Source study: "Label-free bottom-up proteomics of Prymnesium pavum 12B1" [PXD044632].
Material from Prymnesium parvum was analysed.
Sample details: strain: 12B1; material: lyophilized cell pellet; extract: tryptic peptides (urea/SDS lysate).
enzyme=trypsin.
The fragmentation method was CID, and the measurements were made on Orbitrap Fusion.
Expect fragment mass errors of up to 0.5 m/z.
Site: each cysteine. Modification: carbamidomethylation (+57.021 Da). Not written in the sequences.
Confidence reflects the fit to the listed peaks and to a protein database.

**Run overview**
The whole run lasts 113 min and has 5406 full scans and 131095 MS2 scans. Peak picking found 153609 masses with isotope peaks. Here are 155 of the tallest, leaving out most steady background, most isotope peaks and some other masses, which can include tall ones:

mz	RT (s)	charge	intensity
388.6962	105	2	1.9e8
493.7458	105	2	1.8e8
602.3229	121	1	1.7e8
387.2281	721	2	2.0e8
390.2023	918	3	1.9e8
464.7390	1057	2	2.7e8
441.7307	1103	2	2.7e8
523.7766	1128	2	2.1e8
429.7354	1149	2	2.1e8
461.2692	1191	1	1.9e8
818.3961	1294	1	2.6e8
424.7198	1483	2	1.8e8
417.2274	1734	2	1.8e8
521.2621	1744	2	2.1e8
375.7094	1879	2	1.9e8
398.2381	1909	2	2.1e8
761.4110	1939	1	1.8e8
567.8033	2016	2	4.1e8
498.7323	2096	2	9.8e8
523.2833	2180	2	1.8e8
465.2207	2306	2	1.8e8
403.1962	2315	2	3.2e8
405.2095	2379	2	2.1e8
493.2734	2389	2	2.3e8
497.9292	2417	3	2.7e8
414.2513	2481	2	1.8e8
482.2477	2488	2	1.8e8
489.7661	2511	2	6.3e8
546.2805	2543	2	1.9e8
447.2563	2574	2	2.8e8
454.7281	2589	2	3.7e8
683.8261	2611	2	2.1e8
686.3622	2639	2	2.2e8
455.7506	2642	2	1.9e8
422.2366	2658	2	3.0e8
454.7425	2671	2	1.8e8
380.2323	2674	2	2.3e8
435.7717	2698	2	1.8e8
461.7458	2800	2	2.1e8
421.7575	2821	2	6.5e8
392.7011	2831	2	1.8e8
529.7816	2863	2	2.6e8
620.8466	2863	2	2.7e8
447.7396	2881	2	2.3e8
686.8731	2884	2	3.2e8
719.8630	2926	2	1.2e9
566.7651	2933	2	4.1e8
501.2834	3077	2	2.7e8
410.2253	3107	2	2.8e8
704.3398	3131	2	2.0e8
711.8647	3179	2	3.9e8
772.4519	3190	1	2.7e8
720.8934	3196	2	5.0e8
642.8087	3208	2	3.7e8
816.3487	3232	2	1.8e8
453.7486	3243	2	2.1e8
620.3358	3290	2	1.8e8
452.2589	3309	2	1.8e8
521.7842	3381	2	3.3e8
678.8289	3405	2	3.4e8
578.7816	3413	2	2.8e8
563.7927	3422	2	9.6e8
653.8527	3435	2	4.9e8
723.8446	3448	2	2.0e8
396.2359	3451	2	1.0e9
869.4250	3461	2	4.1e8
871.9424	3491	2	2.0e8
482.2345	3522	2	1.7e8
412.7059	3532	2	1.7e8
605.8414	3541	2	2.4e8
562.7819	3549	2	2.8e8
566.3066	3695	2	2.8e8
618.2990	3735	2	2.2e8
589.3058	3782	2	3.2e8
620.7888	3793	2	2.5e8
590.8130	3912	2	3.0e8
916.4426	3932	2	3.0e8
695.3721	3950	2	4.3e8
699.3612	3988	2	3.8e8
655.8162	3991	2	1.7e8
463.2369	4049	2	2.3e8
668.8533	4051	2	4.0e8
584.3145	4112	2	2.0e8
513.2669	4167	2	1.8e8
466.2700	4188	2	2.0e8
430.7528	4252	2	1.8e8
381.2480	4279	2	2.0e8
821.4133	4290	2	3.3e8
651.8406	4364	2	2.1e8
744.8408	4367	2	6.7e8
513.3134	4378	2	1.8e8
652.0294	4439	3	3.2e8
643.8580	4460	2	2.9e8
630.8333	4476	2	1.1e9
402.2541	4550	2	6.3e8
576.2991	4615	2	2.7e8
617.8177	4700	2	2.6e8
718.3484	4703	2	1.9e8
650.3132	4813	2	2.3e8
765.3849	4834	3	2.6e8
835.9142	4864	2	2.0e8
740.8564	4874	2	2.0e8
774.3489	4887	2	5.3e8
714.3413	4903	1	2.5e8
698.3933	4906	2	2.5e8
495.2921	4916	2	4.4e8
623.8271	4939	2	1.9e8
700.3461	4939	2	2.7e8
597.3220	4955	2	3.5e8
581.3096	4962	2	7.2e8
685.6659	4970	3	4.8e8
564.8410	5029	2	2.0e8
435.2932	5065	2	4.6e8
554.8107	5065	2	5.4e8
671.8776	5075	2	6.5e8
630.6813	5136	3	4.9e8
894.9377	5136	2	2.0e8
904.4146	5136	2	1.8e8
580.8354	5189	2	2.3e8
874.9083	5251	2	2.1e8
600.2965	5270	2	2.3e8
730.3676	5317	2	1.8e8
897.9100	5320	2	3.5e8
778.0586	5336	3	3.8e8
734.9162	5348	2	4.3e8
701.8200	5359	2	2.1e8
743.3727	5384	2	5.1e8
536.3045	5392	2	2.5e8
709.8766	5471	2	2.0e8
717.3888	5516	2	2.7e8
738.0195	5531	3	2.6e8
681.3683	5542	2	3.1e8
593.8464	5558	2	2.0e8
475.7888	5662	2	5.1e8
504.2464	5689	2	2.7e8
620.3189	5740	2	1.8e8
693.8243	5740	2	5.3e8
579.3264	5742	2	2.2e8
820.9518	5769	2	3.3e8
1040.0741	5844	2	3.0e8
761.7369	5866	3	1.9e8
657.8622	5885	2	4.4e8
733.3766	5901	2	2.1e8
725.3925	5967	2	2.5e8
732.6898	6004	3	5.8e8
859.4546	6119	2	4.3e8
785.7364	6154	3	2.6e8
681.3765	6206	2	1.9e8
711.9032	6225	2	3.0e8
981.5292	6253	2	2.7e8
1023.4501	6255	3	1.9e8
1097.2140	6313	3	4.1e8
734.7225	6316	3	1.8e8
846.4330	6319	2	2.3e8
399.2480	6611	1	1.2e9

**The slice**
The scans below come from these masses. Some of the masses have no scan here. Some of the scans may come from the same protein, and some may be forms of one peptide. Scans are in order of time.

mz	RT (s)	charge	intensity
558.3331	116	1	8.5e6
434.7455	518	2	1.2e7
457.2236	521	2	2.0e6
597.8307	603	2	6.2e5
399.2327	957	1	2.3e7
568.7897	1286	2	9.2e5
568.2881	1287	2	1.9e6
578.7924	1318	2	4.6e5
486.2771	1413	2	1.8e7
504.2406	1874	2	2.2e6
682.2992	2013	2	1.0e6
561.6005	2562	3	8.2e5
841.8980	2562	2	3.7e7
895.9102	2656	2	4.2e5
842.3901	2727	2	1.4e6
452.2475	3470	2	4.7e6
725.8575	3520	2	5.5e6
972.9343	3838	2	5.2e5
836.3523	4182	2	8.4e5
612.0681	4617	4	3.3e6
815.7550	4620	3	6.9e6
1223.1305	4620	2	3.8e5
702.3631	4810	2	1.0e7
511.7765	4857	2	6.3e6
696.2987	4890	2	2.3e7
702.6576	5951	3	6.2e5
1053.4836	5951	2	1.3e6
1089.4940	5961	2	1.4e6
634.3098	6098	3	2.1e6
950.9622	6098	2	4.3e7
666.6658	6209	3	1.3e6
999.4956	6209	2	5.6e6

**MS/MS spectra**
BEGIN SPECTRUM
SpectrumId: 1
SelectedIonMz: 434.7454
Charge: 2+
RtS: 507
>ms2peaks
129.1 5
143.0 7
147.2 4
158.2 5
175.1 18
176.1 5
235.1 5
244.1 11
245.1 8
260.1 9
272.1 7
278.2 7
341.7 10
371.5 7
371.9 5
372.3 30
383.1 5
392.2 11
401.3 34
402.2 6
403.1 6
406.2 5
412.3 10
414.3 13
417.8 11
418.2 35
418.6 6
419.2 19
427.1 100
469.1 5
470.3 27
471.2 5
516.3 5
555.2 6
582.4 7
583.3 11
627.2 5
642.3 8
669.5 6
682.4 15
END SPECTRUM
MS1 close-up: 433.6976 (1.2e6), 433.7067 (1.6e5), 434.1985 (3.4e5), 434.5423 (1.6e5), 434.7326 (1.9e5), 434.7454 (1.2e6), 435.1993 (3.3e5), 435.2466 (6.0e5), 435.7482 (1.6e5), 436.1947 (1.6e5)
Leading candidate: PEATVVPR [0.75] / anything else [0.25]
Peak labels: 470.3 (y4); 175.1 (y1); 642.3 (y6); 272.1 (y2); 158.2 (y1-NH3); 471.2 (y4+i)

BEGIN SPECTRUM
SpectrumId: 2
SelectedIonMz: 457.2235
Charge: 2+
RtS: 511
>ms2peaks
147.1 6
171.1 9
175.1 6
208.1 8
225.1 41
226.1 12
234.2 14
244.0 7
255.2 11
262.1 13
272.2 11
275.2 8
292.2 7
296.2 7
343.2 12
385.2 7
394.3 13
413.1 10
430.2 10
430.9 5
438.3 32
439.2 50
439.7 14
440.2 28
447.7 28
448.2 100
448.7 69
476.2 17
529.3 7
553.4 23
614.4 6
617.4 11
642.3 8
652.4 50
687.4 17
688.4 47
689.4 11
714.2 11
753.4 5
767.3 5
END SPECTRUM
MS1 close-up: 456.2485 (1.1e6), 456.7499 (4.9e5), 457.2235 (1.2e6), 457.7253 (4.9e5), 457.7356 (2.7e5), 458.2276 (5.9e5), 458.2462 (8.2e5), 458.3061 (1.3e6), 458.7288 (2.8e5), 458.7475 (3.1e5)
Leading candidate: CTVDYKK [0.99]
Peak labels: 448.2 (p-H2O^2); 652.4 (y5); 438.3 (y3); 553.4 (y4); 476.2 (b4); 234.2 (a2); 262.1 (b2); 343.2 (b3-H2O); 275.2 (y2); 244.0 (b2-H2O); 147.1 (y1); 767.3 (b6); 753.4 (y6)

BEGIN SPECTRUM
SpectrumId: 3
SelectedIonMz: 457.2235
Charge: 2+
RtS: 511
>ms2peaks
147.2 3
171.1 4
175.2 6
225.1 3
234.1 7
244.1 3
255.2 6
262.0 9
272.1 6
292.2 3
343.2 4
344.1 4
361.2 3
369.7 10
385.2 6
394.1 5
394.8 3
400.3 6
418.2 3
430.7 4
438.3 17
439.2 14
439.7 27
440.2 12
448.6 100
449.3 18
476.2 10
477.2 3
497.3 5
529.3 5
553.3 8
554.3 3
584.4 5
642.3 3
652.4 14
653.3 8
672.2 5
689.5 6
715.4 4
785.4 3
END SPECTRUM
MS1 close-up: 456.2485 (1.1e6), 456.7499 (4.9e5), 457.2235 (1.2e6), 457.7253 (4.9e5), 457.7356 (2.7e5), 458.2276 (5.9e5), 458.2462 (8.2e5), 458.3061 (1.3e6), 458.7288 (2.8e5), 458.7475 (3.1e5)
The same precursor as scan 2 and at about the same time. Recurring here: that scan's b2, b4, y1, y3, y4 and y5.
Leading candidate: CTVDYKK [0.98]
Peak labels: 448.6 (p-H2O^2); 438.3 (y3); 652.4 (y5); 476.2 (b4); 262.0 (b2); 553.3 (y4); 234.1 (a2); 343.2 (b3-H2O); 554.3 (y4+i); 361.2 (b3); 477.2 (b4+i); 244.1 (b2-H2O); 147.2 (y1)

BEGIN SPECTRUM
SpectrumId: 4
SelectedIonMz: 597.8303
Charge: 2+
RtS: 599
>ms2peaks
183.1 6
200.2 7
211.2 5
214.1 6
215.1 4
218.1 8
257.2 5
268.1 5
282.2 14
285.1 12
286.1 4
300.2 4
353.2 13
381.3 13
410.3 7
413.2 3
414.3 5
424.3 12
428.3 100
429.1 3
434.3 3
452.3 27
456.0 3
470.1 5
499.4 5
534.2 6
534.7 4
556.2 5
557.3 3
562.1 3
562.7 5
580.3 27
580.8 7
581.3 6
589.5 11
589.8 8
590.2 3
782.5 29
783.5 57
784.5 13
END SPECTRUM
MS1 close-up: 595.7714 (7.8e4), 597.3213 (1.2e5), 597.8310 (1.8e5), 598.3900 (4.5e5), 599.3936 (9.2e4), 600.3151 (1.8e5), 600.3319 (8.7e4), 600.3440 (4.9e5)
Leading candidate: AAAAKPEPAAAAR [0.60] / anything else [0.40]
Peak labels: 782.5 (y8); 285.1 (b4); 214.1 (b3); 257.2 (a4); 556.2 (y6); 300.2 (y3-NH3); 413.2 (b5)

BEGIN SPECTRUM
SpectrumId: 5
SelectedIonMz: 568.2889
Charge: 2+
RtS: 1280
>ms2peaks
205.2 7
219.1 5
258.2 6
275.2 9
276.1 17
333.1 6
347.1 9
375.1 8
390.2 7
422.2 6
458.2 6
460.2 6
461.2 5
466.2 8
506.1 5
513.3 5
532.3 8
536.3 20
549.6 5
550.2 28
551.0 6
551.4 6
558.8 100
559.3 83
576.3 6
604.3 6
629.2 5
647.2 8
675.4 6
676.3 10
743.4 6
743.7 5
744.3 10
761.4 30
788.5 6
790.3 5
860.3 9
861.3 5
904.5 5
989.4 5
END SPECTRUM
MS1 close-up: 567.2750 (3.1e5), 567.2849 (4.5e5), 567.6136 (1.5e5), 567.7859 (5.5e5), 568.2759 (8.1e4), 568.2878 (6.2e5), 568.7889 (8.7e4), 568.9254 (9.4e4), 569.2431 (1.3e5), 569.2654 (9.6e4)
Leading candidate: FGAVNADDAKK [0.99]
Peak labels: 559.3 (p-H2O^2); 761.4 (y7); 276.1 (b3); 744.3 (y7-NH3); 860.3 (y8); 275.2 (y2); 347.1 (a4); 647.2 (y6); 532.3 (a6); 375.1 (b4); 466.2 (y9^2); 205.2 (b2); 743.4 (y7-H2O); 576.3 (y5); 675.4 (b7); 790.3 (b8); 989.4 (b10); 629.2 (y6-H2O)

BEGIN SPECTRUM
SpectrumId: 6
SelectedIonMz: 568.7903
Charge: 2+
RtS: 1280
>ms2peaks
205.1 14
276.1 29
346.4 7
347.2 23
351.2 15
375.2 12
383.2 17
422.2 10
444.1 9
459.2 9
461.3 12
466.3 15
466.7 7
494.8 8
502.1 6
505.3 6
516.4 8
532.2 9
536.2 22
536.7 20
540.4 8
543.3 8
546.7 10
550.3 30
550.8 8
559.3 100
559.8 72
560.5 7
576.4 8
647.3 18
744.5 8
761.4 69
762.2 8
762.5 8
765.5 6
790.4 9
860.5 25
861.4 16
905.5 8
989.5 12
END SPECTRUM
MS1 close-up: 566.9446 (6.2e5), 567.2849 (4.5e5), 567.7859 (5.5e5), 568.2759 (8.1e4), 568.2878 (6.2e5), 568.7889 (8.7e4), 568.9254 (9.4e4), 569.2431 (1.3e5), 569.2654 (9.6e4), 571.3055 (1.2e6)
Leading candidate: FGAVNADDAKK via the M+1 peak [0.99]
Peak labels: 559.3 (p-H2O^2); 761.4 (y7); 276.1 (b3); 860.5 (y8); 347.2 (a4); 647.3 (y6); 466.3 (y9^2); 205.1 (b2); 989.5 (b10); 461.3 (y4); 375.2 (b4); 790.4 (b8); 543.3 (b6-NH3); 576.4 (y5); 494.8 (y10^2); 346.4 (y3)

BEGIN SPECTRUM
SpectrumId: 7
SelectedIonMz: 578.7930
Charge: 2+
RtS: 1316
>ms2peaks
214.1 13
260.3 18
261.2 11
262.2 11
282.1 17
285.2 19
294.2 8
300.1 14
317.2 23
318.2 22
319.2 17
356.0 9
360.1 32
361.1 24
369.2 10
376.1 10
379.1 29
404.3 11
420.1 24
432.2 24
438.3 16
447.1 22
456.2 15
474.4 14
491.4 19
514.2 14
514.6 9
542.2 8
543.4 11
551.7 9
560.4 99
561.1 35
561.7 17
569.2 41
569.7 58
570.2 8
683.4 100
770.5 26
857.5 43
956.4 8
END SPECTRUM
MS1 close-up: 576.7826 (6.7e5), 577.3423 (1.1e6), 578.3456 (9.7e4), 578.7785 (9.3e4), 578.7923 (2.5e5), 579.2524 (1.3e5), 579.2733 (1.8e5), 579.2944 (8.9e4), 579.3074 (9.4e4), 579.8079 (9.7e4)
Leading candidate: EAVSSPPAEAAK [0.90]
Peak labels: 683.4 (y7); 569.7 (p-H2O^2); 857.5 (y9); 770.5 (y8); 282.1 (b3-H2O); 456.2 (b5-H2O); 300.1 (b3); 474.4 (b5); 369.2 (b4-H2O); 514.6 (y11^2); 956.4 (y10)

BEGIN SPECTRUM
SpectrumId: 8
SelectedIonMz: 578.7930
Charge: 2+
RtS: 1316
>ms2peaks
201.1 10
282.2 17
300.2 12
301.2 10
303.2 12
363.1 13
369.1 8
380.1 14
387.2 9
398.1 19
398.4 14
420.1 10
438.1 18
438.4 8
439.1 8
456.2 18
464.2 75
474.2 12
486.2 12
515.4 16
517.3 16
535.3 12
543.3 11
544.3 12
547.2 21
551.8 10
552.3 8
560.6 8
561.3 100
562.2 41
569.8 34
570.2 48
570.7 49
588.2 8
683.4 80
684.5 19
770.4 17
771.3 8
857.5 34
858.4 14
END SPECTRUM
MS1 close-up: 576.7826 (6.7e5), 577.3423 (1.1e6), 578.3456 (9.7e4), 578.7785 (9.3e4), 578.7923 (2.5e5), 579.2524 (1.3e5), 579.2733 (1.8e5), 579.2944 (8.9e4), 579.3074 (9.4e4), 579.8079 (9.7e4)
Same precursor as scan 7 and at about the same time. Shared peaks include scan 7's b3, b5, y7, y8 and y9.
Leading candidate: EAVSSPPAEAAK [0.90]
Peak labels: 683.4 (y7); 570.7 (p-NH3^2); 570.2 (p-H2O^2); 857.5 (y9); 684.5 (y7+i); 456.2 (b5-H2O); 282.2 (b3-H2O); 770.4 (y8); 858.4 (y9+i); 474.2 (b5); 300.2 (b3); 543.3 (a6); 201.1 (b2); 387.2 (b4); 369.1 (b4-H2O); 771.3 (y8+i)

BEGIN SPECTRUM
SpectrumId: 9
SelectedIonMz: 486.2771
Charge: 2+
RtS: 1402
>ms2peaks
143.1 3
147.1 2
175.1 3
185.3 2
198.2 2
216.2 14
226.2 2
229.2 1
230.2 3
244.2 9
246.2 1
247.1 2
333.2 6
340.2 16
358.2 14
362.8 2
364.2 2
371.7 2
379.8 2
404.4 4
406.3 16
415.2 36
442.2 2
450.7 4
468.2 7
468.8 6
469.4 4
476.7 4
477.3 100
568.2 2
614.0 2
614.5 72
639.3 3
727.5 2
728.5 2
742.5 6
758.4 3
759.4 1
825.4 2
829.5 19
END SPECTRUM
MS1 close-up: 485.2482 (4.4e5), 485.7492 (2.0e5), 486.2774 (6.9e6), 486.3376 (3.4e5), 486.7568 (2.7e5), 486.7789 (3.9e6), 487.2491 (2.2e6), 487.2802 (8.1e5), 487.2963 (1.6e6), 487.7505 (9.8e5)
Leading candidate: AAANLDGLVK [0.55] / AAALSKDAPK [0.10] / anything else [0.35]
Peak labels, taking the likeliest candidate: 477.3 (p-H2O^2); 415.2 (y8^2); 829.5 (y8); 406.3 (y8-H2O^2); 450.7 (y9^2); 143.1 (b2); 758.4 (y7); 825.4 (b9); 379.8 (y7^2); 147.1 (y1); 759.4 (y7+i); 246.2 (y2)

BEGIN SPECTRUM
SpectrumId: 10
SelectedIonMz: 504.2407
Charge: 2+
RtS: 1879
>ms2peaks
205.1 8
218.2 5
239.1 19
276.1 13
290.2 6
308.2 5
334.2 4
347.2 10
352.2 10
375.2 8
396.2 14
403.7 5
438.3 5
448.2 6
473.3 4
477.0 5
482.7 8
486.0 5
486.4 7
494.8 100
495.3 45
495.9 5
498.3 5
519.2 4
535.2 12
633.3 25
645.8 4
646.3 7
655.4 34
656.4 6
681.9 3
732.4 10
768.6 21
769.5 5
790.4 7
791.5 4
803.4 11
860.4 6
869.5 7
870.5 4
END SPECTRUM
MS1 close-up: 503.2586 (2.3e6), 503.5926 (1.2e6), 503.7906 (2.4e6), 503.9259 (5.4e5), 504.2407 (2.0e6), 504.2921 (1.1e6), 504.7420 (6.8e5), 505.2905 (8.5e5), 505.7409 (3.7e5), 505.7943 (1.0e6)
Compared with scan 5, this peptide measures about 128.10 Da lighter. The peaks in common include scan 5's b2, b3, b4 and b8. Moved by the same mass: that scan's y5 to 448.2 (y4 here), y6 to 519.2 (y5 here), y7 to 633.3 (y6 here), y8 to 732.4 (y7 here).
Leading candidate: FGAVNADDAK [0.99]
Peak labels: 494.8 (p-H2O^2); 633.3 (y6); 276.1 (b3); 803.4 (y8); 347.2 (a4); 732.4 (y7); 205.1 (b2); 375.2 (b4); 790.4 (b8); 860.4 (y9); 448.2 (y4); 218.2 (y2); 791.5 (b8+i); 519.2 (y5)

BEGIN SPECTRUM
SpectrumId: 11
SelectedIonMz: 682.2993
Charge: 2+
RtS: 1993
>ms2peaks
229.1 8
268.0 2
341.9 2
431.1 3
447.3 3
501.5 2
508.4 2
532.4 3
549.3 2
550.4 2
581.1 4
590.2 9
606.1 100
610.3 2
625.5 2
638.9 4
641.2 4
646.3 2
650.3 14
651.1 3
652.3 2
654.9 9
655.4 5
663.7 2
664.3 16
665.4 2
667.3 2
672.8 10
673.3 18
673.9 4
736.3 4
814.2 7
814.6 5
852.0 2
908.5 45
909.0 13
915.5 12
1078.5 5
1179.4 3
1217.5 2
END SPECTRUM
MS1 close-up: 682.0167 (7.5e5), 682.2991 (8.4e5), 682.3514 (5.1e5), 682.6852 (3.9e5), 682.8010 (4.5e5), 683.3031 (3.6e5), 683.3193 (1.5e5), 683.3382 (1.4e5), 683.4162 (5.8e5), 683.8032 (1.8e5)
Leading candidate: SPTYTGM[Oxidation]YYHK [0.99]
Peak labels: 673.3 (p-H2O^2); 915.5 (y7); 590.2 (y9^2); 814.2 (y6); 1078.5 (y8); 736.3 (b7-H2O); 638.9 (y10^2); 431.1 (b4-H2O); 1179.4 (y9); 532.4 (b5-H2O); 447.3 (y3); 550.4 (b5); 1217.5 (b10); 610.3 (y4)

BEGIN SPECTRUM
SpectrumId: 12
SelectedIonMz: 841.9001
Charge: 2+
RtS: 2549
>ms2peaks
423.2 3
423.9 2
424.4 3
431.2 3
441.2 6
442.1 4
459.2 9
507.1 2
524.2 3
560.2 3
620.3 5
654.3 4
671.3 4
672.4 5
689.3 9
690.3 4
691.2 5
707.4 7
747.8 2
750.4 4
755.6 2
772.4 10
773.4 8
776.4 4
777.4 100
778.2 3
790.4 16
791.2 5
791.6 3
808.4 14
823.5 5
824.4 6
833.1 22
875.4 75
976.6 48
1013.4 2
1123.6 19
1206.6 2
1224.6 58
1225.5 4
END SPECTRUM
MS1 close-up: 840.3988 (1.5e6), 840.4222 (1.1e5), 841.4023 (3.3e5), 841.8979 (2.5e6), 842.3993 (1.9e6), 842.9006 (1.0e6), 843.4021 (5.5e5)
Leading candidate: TSNGVTFTPSATNSNGK [0.99]
Peak labels: 875.4 (y9); 1224.6 (y12); 976.6 (y10); 833.1 (p-H2O^2); 1123.6 (y11); 790.4 (b8-H2O); 808.4 (b8); 689.3 (b7-H2O); 459.2 (b5); 707.4 (b7); 441.2 (b5-H2O); 791.2 (b8-H2O+i); 620.3 (y6); 1225.5 (y12+i); 560.2 (b6); 431.2 (a5); 1206.6 (y12-H2O)

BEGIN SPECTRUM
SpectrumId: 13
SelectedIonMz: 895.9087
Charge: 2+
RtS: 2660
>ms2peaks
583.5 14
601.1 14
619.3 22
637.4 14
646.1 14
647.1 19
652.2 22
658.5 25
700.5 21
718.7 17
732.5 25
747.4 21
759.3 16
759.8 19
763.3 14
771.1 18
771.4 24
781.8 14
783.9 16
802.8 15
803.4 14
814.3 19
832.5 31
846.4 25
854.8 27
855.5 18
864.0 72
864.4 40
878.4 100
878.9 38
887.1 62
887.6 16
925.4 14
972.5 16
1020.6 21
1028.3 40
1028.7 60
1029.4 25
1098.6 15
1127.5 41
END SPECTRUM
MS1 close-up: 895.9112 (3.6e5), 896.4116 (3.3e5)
Leading candidate: VSSDM[Oxidation]QVGAELSHETGK [0.90]
Peak labels: 887.1 (p-H2O^2); 1028.7 (y10); 1127.5 (y11); 846.4 (y16^2); 658.5 (y6); 771.4 (y7); 1020.6 (b10); 763.3 (b7)

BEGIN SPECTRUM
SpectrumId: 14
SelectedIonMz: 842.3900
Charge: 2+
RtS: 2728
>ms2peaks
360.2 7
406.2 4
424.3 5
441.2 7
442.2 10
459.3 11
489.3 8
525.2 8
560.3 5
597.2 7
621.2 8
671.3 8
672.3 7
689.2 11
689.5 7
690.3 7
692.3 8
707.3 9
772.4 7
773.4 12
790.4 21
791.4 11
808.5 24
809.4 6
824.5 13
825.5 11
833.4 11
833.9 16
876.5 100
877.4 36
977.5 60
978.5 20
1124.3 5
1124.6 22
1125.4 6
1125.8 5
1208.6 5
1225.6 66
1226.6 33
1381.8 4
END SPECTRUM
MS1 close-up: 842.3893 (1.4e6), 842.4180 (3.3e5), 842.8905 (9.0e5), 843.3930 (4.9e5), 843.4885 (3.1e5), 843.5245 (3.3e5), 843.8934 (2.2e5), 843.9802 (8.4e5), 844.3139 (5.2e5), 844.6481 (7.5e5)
Relative to scan 12, the neutral mass is about 0.98 Da heavier. The peaks in common include scan 12's b5, b6, b7 and b8.
Leading candidate: TSNGVTFTPSATNSN[Deamidated]GK [0.85] / TSNGVTFTPSATN[Deamidated]SNGK [0.05]
Peak labels, taking the likeliest candidate: 876.5 (y9); 1225.6 (y12); 977.5 (y10); 877.4 (y9+i); 1226.6 (y12+i); 808.5 (b8); 1124.6 (y11); 790.4 (b8-H2O); 978.5 (y10+i); 459.3 (b5); 833.4 (p-H2O^2); 689.2 (b7-H2O); 442.2 (b5-NH3); 707.3 (b7); 621.2 (y6); 692.3 (y7); 489.3 (y10^2); 360.2 (b4); 441.2 (b5-H2O); 809.4 (b8+i); 560.3 (b6); 1208.6 (y12-NH3); 406.2 (y4); 1381.8 (y14)

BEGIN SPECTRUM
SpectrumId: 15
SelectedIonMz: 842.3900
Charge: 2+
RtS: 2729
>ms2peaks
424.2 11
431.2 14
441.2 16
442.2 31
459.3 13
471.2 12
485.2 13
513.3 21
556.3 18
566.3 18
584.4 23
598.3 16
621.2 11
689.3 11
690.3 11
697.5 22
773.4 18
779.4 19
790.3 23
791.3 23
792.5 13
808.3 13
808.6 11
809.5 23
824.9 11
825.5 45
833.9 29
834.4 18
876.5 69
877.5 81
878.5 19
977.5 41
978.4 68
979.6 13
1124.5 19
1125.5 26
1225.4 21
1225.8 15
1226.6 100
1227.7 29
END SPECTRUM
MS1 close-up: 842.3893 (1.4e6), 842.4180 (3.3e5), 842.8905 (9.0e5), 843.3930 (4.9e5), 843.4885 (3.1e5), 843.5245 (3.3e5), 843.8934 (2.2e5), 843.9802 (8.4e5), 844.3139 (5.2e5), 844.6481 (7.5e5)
The same precursor as scan 14 and at about the same time. Recurring here: scan 14's b5, b8, y6, y9, y10 and y11.
Leading candidate: TSNGVTFTPSATNSN[Deamidated]GK [0.70] / TSNGVTFTPSATN[Deamidated]SNGK [0.15]
Peak labels, taking the likeliest candidate: 876.5 (y9); 977.5 (y10); 442.2 (b5-NH3); 1124.5 (y11); 779.4 (y8); 441.2 (b5-H2O); 431.2 (a5); 808.3 (b8); 459.3 (b5); 621.2 (y6); 690.3 (b7-NH3); 689.3 (b7-H2O)

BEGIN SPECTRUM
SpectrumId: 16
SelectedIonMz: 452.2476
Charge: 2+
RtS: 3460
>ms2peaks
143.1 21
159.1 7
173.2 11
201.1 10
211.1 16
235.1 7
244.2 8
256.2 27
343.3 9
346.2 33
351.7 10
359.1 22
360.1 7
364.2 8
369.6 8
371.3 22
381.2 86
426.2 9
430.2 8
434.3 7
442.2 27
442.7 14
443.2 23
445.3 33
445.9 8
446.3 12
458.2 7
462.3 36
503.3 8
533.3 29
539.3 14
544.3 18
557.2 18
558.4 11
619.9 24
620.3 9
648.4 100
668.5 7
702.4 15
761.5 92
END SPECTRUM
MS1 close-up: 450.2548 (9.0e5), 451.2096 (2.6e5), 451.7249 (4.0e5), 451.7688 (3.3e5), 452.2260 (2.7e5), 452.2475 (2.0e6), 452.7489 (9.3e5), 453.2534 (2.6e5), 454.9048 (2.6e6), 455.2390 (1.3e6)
Leading candidate: AALDAPFAK [0.99]
Peak labels: 648.4 (y6); 761.5 (y7); 381.2 (y7^2); 462.3 (y4); 533.3 (y5); 442.2 (b5); 256.2 (b3); 371.3 (b4); 143.1 (b2); 539.3 (b6); 201.1 (y2-NH3); 668.5 (b7-H2O)

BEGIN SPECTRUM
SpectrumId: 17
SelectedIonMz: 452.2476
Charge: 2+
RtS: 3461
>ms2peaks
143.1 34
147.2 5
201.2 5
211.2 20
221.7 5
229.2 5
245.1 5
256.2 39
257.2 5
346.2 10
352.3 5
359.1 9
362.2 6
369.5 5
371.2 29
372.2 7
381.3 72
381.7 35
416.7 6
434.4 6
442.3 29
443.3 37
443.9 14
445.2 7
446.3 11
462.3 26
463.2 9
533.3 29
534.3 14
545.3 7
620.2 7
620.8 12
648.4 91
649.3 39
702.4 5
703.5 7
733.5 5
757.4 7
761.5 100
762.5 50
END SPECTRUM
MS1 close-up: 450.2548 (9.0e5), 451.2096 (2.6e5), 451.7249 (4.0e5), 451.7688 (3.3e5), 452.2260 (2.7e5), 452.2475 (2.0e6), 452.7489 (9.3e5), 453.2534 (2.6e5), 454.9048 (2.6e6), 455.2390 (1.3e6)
The same precursor as scan 16 and at about the same time. The peaks in common include that scan's b3, b4, b5, y4, y5, y6, y7 and y7^2.
Leading candidate: AALDAPFAK [0.99]
Peak labels: 761.5 (y7); 648.4 (y6); 381.3 (y7^2); 762.5 (y7+i); 256.2 (b3); 649.3 (y6+i); 443.3 (p-H2O^2); 143.1 (b2); 442.3 (b5); 533.3 (y5); 371.2 (b4); 462.3 (y4); 463.2 (y4+i); 372.2 (b4+i); 757.4 (b8); 416.7 (y8^2); 147.2 (y1); 201.2 (y2-NH3)

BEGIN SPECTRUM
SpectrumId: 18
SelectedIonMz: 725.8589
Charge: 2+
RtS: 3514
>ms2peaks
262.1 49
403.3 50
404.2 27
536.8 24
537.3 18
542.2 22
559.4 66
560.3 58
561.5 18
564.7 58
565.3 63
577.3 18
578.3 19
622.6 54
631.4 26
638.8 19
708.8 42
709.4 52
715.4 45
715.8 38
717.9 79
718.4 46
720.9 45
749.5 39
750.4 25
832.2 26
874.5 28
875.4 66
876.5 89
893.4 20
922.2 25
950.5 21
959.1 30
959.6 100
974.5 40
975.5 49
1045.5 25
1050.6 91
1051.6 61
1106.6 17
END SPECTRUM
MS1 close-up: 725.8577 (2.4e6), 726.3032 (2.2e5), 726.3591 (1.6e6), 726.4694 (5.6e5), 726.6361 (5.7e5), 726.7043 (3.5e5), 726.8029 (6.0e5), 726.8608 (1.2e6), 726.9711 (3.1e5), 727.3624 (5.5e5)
Leading candidate: ASTFAVDEAGVNAAK [0.60] / anything else [0.40]
Peak labels: 559.4 (y6); 403.3 (y4); 874.5 (y9); 542.2 (y6-NH3); 577.3 (b6)

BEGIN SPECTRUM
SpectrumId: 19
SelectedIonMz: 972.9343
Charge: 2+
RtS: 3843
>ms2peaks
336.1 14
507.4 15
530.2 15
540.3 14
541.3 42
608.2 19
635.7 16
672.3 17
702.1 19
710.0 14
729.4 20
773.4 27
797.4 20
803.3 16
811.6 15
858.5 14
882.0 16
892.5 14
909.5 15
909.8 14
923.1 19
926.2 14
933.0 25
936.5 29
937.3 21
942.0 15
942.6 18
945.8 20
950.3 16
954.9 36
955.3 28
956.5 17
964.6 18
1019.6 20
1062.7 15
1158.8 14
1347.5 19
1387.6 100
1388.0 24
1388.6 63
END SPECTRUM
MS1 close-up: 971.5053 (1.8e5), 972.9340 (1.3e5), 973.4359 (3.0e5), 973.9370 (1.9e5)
Leading candidate: NLGDSAPGVDAACEQADVR [0.90]
Peak labels: 1387.6 (y13); 541.3 (b6-NH3); 773.4 (y15^2); 1019.6 (y9); 530.2 (a6); 811.6 (b9); 909.5 (b10-NH3); 540.3 (b6-H2O)

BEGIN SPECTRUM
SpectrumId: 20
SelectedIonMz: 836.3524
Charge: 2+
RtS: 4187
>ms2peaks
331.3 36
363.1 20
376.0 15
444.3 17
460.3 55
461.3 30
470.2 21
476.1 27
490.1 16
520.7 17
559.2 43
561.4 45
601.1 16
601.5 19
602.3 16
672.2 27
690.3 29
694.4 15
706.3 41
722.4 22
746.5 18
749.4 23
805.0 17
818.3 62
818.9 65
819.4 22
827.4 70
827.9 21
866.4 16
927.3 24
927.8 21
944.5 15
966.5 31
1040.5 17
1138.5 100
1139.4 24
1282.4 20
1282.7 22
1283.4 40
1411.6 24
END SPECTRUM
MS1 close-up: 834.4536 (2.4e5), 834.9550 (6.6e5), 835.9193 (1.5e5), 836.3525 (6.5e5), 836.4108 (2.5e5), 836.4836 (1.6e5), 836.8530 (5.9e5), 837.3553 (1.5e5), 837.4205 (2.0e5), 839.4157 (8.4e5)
Leading candidate: EMEGSGDEDYVELAK [0.99]
Peak labels: 1138.5 (y10); 827.4 (p-H2O^2); 460.3 (y4); 559.2 (y5); 706.3 (b7); 331.3 (y3); 966.5 (y8); 1139.4 (y10+i); 1411.6 (y13); 1282.7 (y12); 722.4 (y6)

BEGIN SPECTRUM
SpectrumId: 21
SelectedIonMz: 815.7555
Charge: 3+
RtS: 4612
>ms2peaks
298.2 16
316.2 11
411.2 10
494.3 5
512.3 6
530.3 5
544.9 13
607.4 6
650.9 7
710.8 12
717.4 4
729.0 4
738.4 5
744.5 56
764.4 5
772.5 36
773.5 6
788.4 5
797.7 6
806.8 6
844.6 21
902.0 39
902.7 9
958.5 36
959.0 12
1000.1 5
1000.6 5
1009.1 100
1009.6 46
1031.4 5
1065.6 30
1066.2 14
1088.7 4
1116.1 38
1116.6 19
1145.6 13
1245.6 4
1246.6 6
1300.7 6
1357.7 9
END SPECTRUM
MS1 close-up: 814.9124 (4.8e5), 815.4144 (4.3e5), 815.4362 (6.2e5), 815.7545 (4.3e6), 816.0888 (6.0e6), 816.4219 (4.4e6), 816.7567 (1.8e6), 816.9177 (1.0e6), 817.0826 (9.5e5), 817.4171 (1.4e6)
Leading candidate: DVTITLDCARPDSTKPGLLSSAK [0.99]
Peak labels: 1009.1 (y19^2); 744.5 (y21^3); 902.0 (y17^2); 1116.1 (y21^2); 958.5 (y18^2); 772.5 (y8); 1065.6 (y20^2); 844.6 (y16^2); 298.2 (b3-H2O); 544.9 (y11^2); 1145.6 (b10); 710.8 (y20^3); 316.2 (b3); 411.2 (b4-H2O); 1357.7 (b12); 650.9 (y13^2); 512.3 (b5-H2O); 1300.7 (y13); 530.3 (b5); 1000.1 (y19-H2O^2); 1088.7 (y11); 729.0 (y14^2)

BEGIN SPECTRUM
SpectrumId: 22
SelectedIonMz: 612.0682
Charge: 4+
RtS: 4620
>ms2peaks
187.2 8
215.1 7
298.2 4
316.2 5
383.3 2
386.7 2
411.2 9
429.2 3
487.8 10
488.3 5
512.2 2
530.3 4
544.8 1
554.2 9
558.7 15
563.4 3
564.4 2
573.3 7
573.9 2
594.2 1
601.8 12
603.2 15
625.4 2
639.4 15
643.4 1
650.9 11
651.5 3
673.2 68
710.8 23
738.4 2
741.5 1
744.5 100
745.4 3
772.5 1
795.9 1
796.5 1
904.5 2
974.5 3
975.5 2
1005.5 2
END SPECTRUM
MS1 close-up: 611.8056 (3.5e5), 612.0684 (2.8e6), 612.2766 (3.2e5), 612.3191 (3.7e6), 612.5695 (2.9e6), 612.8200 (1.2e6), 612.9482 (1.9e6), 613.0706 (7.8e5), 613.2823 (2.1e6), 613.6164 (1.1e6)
The same neutral mass as scan 21, at another charge and at about the same time. Recurring here: that scan's b3, b5, y8, y13^2, y20^3 and y21^3.
Leading candidate: DVTITLDCARPDSTKPGLLSSAK [0.90]
Peak labels: 744.5 (y21^3); 673.2 (y19^3); 710.8 (y20^3); 639.4 (y18^3); 558.7 (b15^3); 601.8 (y17^3); 650.9 (y13^2); 411.2 (b4-H2O); 187.2 (a2); 215.1 (b2); 573.3 (b10^2); 316.2 (b3); 488.3 (y5-NH3); 298.2 (b3-H2O); 530.3 (b5); 429.2 (b4); 563.4 (y16^3); 512.2 (b5-H2O); 386.7 (y8^2); 772.5 (y8); 643.4 (b6)

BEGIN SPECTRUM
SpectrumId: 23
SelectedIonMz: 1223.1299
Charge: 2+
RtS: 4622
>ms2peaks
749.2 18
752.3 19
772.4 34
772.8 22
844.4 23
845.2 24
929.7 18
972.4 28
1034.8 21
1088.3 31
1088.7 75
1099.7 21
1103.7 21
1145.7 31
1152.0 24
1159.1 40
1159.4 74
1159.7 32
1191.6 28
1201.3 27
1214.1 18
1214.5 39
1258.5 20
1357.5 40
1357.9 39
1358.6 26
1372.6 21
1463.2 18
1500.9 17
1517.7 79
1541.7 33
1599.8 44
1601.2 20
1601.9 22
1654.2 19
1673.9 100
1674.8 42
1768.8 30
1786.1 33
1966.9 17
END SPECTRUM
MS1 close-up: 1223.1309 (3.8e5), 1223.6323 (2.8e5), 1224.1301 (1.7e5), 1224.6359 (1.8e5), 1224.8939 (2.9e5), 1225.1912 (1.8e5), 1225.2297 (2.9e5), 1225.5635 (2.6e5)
The same neutral mass as scan 21, in a different charge state and at about the same time. Recurring here: that scan's b10, b12, y8, y11 and y16^2.
Leading candidate: DVTITLDCARPDSTKPGLLSSAK [0.60] / anything else [0.40]
Peak labels: 1673.9 (b15); 1088.7 (y11); 1674.8 (b15+i); 1357.5 (b12); 1214.5 (p-H2O^2); 772.4 (y8); 1145.7 (b10); 972.4 (b9-NH3); 844.4 (y16^2)

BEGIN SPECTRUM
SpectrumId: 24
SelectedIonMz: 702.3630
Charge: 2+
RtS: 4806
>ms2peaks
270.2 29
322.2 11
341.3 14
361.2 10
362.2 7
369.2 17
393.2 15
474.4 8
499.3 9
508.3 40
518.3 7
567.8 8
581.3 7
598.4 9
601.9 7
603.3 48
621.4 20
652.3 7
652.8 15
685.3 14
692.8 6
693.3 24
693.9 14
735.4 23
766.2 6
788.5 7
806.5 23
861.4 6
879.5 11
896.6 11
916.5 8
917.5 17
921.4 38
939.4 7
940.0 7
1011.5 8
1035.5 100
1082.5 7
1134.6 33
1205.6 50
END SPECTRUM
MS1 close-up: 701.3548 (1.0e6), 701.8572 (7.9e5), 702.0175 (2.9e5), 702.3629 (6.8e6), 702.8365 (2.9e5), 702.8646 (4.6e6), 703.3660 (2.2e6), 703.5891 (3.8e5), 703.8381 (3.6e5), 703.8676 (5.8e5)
Leading candidate: VVAVNDANLDAFR [0.99]
Peak labels: 1035.5 (y9); 1205.6 (y11); 603.3 (y11^2 or y5-H2O); 508.3 (y4); 921.4 (y8); 1134.6 (y10); 270.2 (b3); 693.3 (p-H2O^2); 735.4 (y6); 806.5 (y7); 621.4 (y5); 369.2 (b4); 652.8 (y12^2); 393.2 (y3); 341.3 (a4); 896.6 (b9); 879.5 (b9-NH3); 322.2 (y2); 598.4 (b6); 567.8 (y10^2); 1011.5 (b10); 581.3 (b6-NH3); 788.5 (y7-H2O); 652.3 (b7-NH3); 518.3 (y9^2); 1082.5 (b11)

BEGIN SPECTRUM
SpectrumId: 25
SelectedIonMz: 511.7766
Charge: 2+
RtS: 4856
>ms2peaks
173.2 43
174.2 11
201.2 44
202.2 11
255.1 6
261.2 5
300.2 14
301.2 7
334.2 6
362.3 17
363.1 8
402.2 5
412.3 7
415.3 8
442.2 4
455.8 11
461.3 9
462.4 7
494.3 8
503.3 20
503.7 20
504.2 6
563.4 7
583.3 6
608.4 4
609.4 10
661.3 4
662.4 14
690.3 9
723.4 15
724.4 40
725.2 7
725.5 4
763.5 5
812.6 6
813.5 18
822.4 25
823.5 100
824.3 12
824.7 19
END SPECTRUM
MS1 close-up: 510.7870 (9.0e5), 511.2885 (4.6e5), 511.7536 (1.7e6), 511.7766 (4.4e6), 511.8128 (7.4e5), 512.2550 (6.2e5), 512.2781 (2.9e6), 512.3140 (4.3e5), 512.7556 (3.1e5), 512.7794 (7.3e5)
Leading candidate: SLVDFVTNK [0.99]
Peak labels: 201.2 (b2); 173.2 (a2); 822.4 (y7); 362.3 (y3); 723.4 (y6); 300.2 (b3); 461.3 (y4); 415.3 (b4); 261.2 (y2); 661.3 (b6); 608.4 (y5)

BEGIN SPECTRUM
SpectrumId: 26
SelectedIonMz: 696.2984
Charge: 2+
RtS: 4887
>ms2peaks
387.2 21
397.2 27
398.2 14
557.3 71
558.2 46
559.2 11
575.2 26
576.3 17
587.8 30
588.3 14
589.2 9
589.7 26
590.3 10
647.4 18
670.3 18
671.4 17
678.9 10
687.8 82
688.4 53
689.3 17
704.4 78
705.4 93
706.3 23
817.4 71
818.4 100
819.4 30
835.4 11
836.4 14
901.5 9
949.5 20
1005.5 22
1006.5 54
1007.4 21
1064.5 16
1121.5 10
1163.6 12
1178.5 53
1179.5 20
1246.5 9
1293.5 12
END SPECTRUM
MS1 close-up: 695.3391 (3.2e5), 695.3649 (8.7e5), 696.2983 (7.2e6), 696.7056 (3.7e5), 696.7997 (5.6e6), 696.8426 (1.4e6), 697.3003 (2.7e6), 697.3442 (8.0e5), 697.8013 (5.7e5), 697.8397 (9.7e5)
Leading candidate: VDGDGMLFCSYK [0.99]
Peak labels: 687.8 (p-H2O^2); 704.4 (y5); 817.4 (y6); 557.3 (y4); 688.4 (b7); 397.2 (y3); 575.2 (b6); 589.7 (y10^2); 1005.5 (y8); 387.2 (b4); 670.3 (b7-H2O); 689.3 (b7+i); 1064.5 (b10-H2O); 835.4 (b8)

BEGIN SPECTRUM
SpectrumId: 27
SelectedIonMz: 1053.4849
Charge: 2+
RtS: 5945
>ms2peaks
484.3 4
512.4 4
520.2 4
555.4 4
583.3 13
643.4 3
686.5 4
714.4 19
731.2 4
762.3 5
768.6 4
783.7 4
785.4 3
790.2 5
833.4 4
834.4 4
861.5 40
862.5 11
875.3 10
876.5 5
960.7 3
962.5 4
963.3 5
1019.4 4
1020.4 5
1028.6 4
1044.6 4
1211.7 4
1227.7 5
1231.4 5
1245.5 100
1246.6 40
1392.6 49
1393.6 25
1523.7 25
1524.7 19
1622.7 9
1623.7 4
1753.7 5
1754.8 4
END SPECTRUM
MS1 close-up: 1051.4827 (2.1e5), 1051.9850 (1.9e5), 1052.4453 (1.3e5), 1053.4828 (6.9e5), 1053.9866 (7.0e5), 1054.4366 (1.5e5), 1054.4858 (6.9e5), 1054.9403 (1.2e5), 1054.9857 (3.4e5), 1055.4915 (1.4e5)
Leading candidate: APAIMVMFPEGSPEEGGQMK [0.90]
Peak labels: 1245.5 (y12); 1392.6 (y13); 861.5 (b8); 1246.6 (y12+i); 1393.6 (y13+i); 1523.7 (y14); 714.4 (b7); 1524.7 (y14+i); 583.3 (b6); 862.5 (b8+i); 875.3 (y8); 1622.7 (y15); 1753.7 (y16); 762.3 (y14^2); 1227.7 (y12-H2O); 833.4 (a8); 1019.4 (y10); 1623.7 (y15+i); 520.2 (y5); 1754.8 (y16+i); 962.5 (y9); 1044.6 (p-H2O^2); 484.3 (b5); 555.4 (a6)

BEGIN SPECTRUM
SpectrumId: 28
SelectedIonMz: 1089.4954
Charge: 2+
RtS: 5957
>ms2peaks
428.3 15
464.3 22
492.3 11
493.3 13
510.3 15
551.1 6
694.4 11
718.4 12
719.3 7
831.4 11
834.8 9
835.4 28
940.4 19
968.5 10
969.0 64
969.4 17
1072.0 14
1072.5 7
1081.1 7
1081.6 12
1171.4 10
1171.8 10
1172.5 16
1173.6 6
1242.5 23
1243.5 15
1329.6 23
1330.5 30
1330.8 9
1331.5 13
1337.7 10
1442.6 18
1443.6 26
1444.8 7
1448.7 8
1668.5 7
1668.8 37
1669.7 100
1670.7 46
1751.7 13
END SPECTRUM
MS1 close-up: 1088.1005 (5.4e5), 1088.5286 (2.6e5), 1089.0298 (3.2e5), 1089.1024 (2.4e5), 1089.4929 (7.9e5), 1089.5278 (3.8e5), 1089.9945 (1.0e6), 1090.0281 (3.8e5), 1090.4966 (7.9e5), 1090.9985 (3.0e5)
Leading candidate: ELGPLPELSASNFEEECEK [0.90]
Peak labels: 1668.8 (y14); 1242.5 (y10); 1329.6 (y11); 1442.6 (y12); 510.3 (b5); 1243.5 (y10+i); 493.3 (b5-NH3); 718.4 (b7-H2O); 492.3 (b5-H2O); 831.4 (b8-H2O); 694.4 (y5); 1337.7 (b13-H2O); 1171.4 (y9); 968.5 (y17^2); 834.8 (y14^2); 719.3 (b7-H2O+i)

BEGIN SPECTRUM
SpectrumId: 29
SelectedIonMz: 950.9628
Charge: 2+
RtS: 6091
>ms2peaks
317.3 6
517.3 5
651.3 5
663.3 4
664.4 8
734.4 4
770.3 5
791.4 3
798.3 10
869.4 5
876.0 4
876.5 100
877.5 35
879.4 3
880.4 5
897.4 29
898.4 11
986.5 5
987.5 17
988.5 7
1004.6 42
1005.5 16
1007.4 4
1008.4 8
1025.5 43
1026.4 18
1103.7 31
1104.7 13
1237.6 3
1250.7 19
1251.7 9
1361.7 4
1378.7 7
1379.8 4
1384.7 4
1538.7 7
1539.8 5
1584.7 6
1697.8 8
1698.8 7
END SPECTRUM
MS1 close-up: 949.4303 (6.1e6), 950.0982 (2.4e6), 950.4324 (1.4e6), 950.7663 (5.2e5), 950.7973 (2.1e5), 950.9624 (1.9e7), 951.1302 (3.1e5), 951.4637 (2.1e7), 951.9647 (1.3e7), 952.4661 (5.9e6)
Leading candidate: YAGACQFVQPDFSIIGK [0.99]
Peak labels: 876.5 (y8); 1025.5 (b9); 1004.6 (y9); 877.5 (y8+i); 1103.7 (y10); 897.4 (b8); 1250.7 (y11); 1026.4 (b9+i); 987.5 (y9-NH3); 1005.5 (y9+i); 1104.7 (y10+i); 898.4 (b8+i); 798.3 (b7); 1251.7 (y11+i); 664.4 (y6); 1008.4 (b9-NH3); 1697.8 (b15); 1378.7 (y12); 1698.8 (b15+i); 988.5 (y9-NH3+i); 1538.7 (y13); 317.3 (y3); 1584.7 (b14); 770.3 (a7); 651.3 (b6); 517.3 (y5); 986.5 (y9-H2O); 880.4 (b8-NH3); 1539.8 (y13+i); 1361.7 (y12-NH3); 1384.7 (b12); 1007.4 (b9-H2O); 1379.8 (y12+i); 1237.6 (b11); 879.4 (b8-H2O)

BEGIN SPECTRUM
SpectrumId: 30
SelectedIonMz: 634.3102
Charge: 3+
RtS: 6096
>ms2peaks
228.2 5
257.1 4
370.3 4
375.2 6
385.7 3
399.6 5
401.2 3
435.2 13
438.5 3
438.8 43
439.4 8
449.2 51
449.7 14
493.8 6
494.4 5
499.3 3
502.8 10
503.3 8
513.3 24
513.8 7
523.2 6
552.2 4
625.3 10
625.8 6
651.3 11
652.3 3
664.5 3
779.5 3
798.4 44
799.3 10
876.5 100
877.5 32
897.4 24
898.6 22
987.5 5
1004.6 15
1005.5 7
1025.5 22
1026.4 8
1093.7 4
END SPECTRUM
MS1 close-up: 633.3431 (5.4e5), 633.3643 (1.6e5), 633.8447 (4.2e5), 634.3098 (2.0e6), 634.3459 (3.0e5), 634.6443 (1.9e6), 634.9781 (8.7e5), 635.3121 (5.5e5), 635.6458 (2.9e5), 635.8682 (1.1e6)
The same neutral mass as scan 29, at another charge and at about the same time. The peaks in common include scan 29's b6, b7, b8, b9, y6, y8 and y9.
Leading candidate: YAGACQFVQPDFSIIGK [0.90]
Peak labels: 876.5 (y8); 449.2 (b8^2); 798.4 (b7); 438.8 (y8^2); 877.5 (y8+i); 513.3 (b9^2); 897.4 (b8); 1025.5 (b9); 1004.6 (y9); 651.3 (b6); 799.3 (b7+i); 502.8 (y9^2); 1026.4 (b9+i); 1005.5 (y9+i); 625.8 (y11^2); 493.8 (y9-H2O^2); 523.2 (b5); 987.5 (y9-NH3); 552.2 (y10^2); 779.5 (y7); 664.5 (y6); 499.3 (y5-H2O); 652.3 (b6+i)

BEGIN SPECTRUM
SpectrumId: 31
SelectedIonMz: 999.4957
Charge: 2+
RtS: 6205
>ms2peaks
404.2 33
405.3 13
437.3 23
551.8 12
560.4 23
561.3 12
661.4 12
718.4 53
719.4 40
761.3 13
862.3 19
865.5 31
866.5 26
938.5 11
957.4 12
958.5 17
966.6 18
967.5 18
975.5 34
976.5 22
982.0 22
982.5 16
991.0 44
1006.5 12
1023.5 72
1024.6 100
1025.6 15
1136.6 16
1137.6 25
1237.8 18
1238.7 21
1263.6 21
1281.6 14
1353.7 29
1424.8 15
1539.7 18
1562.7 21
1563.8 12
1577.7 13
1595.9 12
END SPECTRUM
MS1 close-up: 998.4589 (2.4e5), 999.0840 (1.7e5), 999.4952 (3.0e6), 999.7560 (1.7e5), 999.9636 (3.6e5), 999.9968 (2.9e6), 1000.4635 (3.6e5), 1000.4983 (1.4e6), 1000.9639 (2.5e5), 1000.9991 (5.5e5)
Leading candidate: AIGAFDADTLGTFGTGVATGR [0.90]
Peak labels: 1023.5 (y11); 718.4 (y8); 975.5 (b10); 404.2 (y4); 865.5 (y9); 560.4 (y6); 976.5 (b10+i); 862.3 (b9); 966.6 (y10); 1237.8 (y13); 1136.6 (y12); 761.3 (b8); 405.3 (y4+i); 1006.5 (y11-NH3); 957.4 (b10-H2O); 661.4 (y7)

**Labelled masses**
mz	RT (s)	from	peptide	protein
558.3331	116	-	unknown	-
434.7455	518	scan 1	PEATVVPR (uncertain)	-
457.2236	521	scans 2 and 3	CTVDYKK	Uncharacterized protein (A0AB34K7E0)
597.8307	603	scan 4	AAAAKPEPAAAAR (uncertain)	Uncharacterized protein (A0AB34JWE0), if the peptide is right
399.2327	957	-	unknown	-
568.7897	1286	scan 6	FGAVNADDAKK via the M+1 peak	Thioredoxin domain-containing protein (A0AB34K0E3)
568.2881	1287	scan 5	FGAVNADDAKK	Thioredoxin domain-containing protein (A0AB34K0E3)
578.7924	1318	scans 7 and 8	EAVSSPPAEAAK	Uncharacterized protein (A0AB34JWE0)
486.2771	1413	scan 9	AAANLDGLVK (uncertain)	Thioredoxin domain-containing protein (A0AB34K0E3), if the peptide is right
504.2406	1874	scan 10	FGAVNADDAK	Thioredoxin domain-containing protein (A0AB34K0E3)
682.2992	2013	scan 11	SPTYTGM[Oxidation]YYHK	Uncharacterized protein (A0AB34K7E0)
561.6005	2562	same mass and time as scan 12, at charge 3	TSNGVTFTPSATNSNGK	Uncharacterized protein (A0AB34K7E0)
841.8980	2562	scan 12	TSNGVTFTPSATNSNGK	Uncharacterized protein (A0AB34K7E0)
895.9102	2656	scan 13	VSSDM[Oxidation]QVGAELSHETGK	Uncharacterized protein (A0AB34K7E0)
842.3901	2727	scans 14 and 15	TSNGVTFTPSATNSN[Deamidated]GK (site uncertain)	Uncharacterized protein (A0AB34K7E0)
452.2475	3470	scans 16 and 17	AALDAPFAK	Thioredoxin domain-containing protein (A0AB34K0E3)
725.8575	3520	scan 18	ASTFAVDEAGVNAAK (uncertain)	Thioredoxin domain-containing protein (A0AB34K0E3), if the peptide is right
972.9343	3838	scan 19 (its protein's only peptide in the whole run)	NLGDSAPGVDAACEQADVR	Uncharacterized protein (A0AB34IN44) (rests on one peptide)
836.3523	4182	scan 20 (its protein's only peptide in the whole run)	EMEGSGDEDYVELAK	Uncharacterized protein (A0AB34JRG8) (rests on one peptide)
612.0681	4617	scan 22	DVTITLDCARPDSTKPGLLSSAK	Uncharacterized protein (A0AB34K7E0)
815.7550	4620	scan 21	DVTITLDCARPDSTKPGLLSSAK	Uncharacterized protein (A0AB34K7E0)
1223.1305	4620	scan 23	DVTITLDCARPDSTKPGLLSSAK (uncertain)	Uncharacterized protein (A0AB34K7E0), if the peptide is right
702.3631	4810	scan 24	VVAVNDANLDAFR	Thioredoxin domain-containing protein (A0AB34K0E3)
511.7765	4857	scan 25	SLVDFVTNK	Thioredoxin domain-containing protein (A0AB34K0E3)
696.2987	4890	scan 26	VDGDGMLFCSYK	Uncharacterized protein (A0AB34K7E0)
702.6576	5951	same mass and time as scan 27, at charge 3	APAIMVMFPEGSPEEGGQMK	Thioredoxin domain-containing protein (A0AB34K0E3)
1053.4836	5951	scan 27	APAIMVMFPEGSPEEGGQMK	Thioredoxin domain-containing protein (A0AB34K0E3)
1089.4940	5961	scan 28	ELGPLPELSASNFEEECEK	Thioredoxin domain-containing protein (A0AB34K0E3)
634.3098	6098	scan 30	YAGACQFVQPDFSIIGK	Uncharacterized protein (A0AB34K7E0)
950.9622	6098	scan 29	YAGACQFVQPDFSIIGK	Uncharacterized protein (A0AB34K7E0)
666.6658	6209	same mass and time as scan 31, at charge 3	AIGAFDADTLGTFGTGVATGR	Thioredoxin domain-containing protein (A0AB34K0E3)
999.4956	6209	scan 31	AIGAFDADTLGTFGTGVATGR	Thioredoxin domain-containing protein (A0AB34K0E3)

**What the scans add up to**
- Scans 2, 3, 11, 12, 13, 14, 15, 21, 22, 26, 29 and 30: 7 peptides of Uncharacterized protein (AB1Y20_001295, A0AB34K7E0). These scans cover residues 117-133, 171-200, 245-261, 269-296 and 318-329 of its 364 residues. Scan 23 may belong here too.
- Scans 5, 6, 10, 16, 17, 24, 25, 27, 28 and 31: 8 peptides of Thioredoxin domain-containing protein (AB1Y20_009091, A0AB34K0E3). These scans cover residues 86-96, 140-148, 153-165, 316-324, 449-468, 524-542 and 620-640 of its 774 residues. Scans 9 and 18 may belong here too.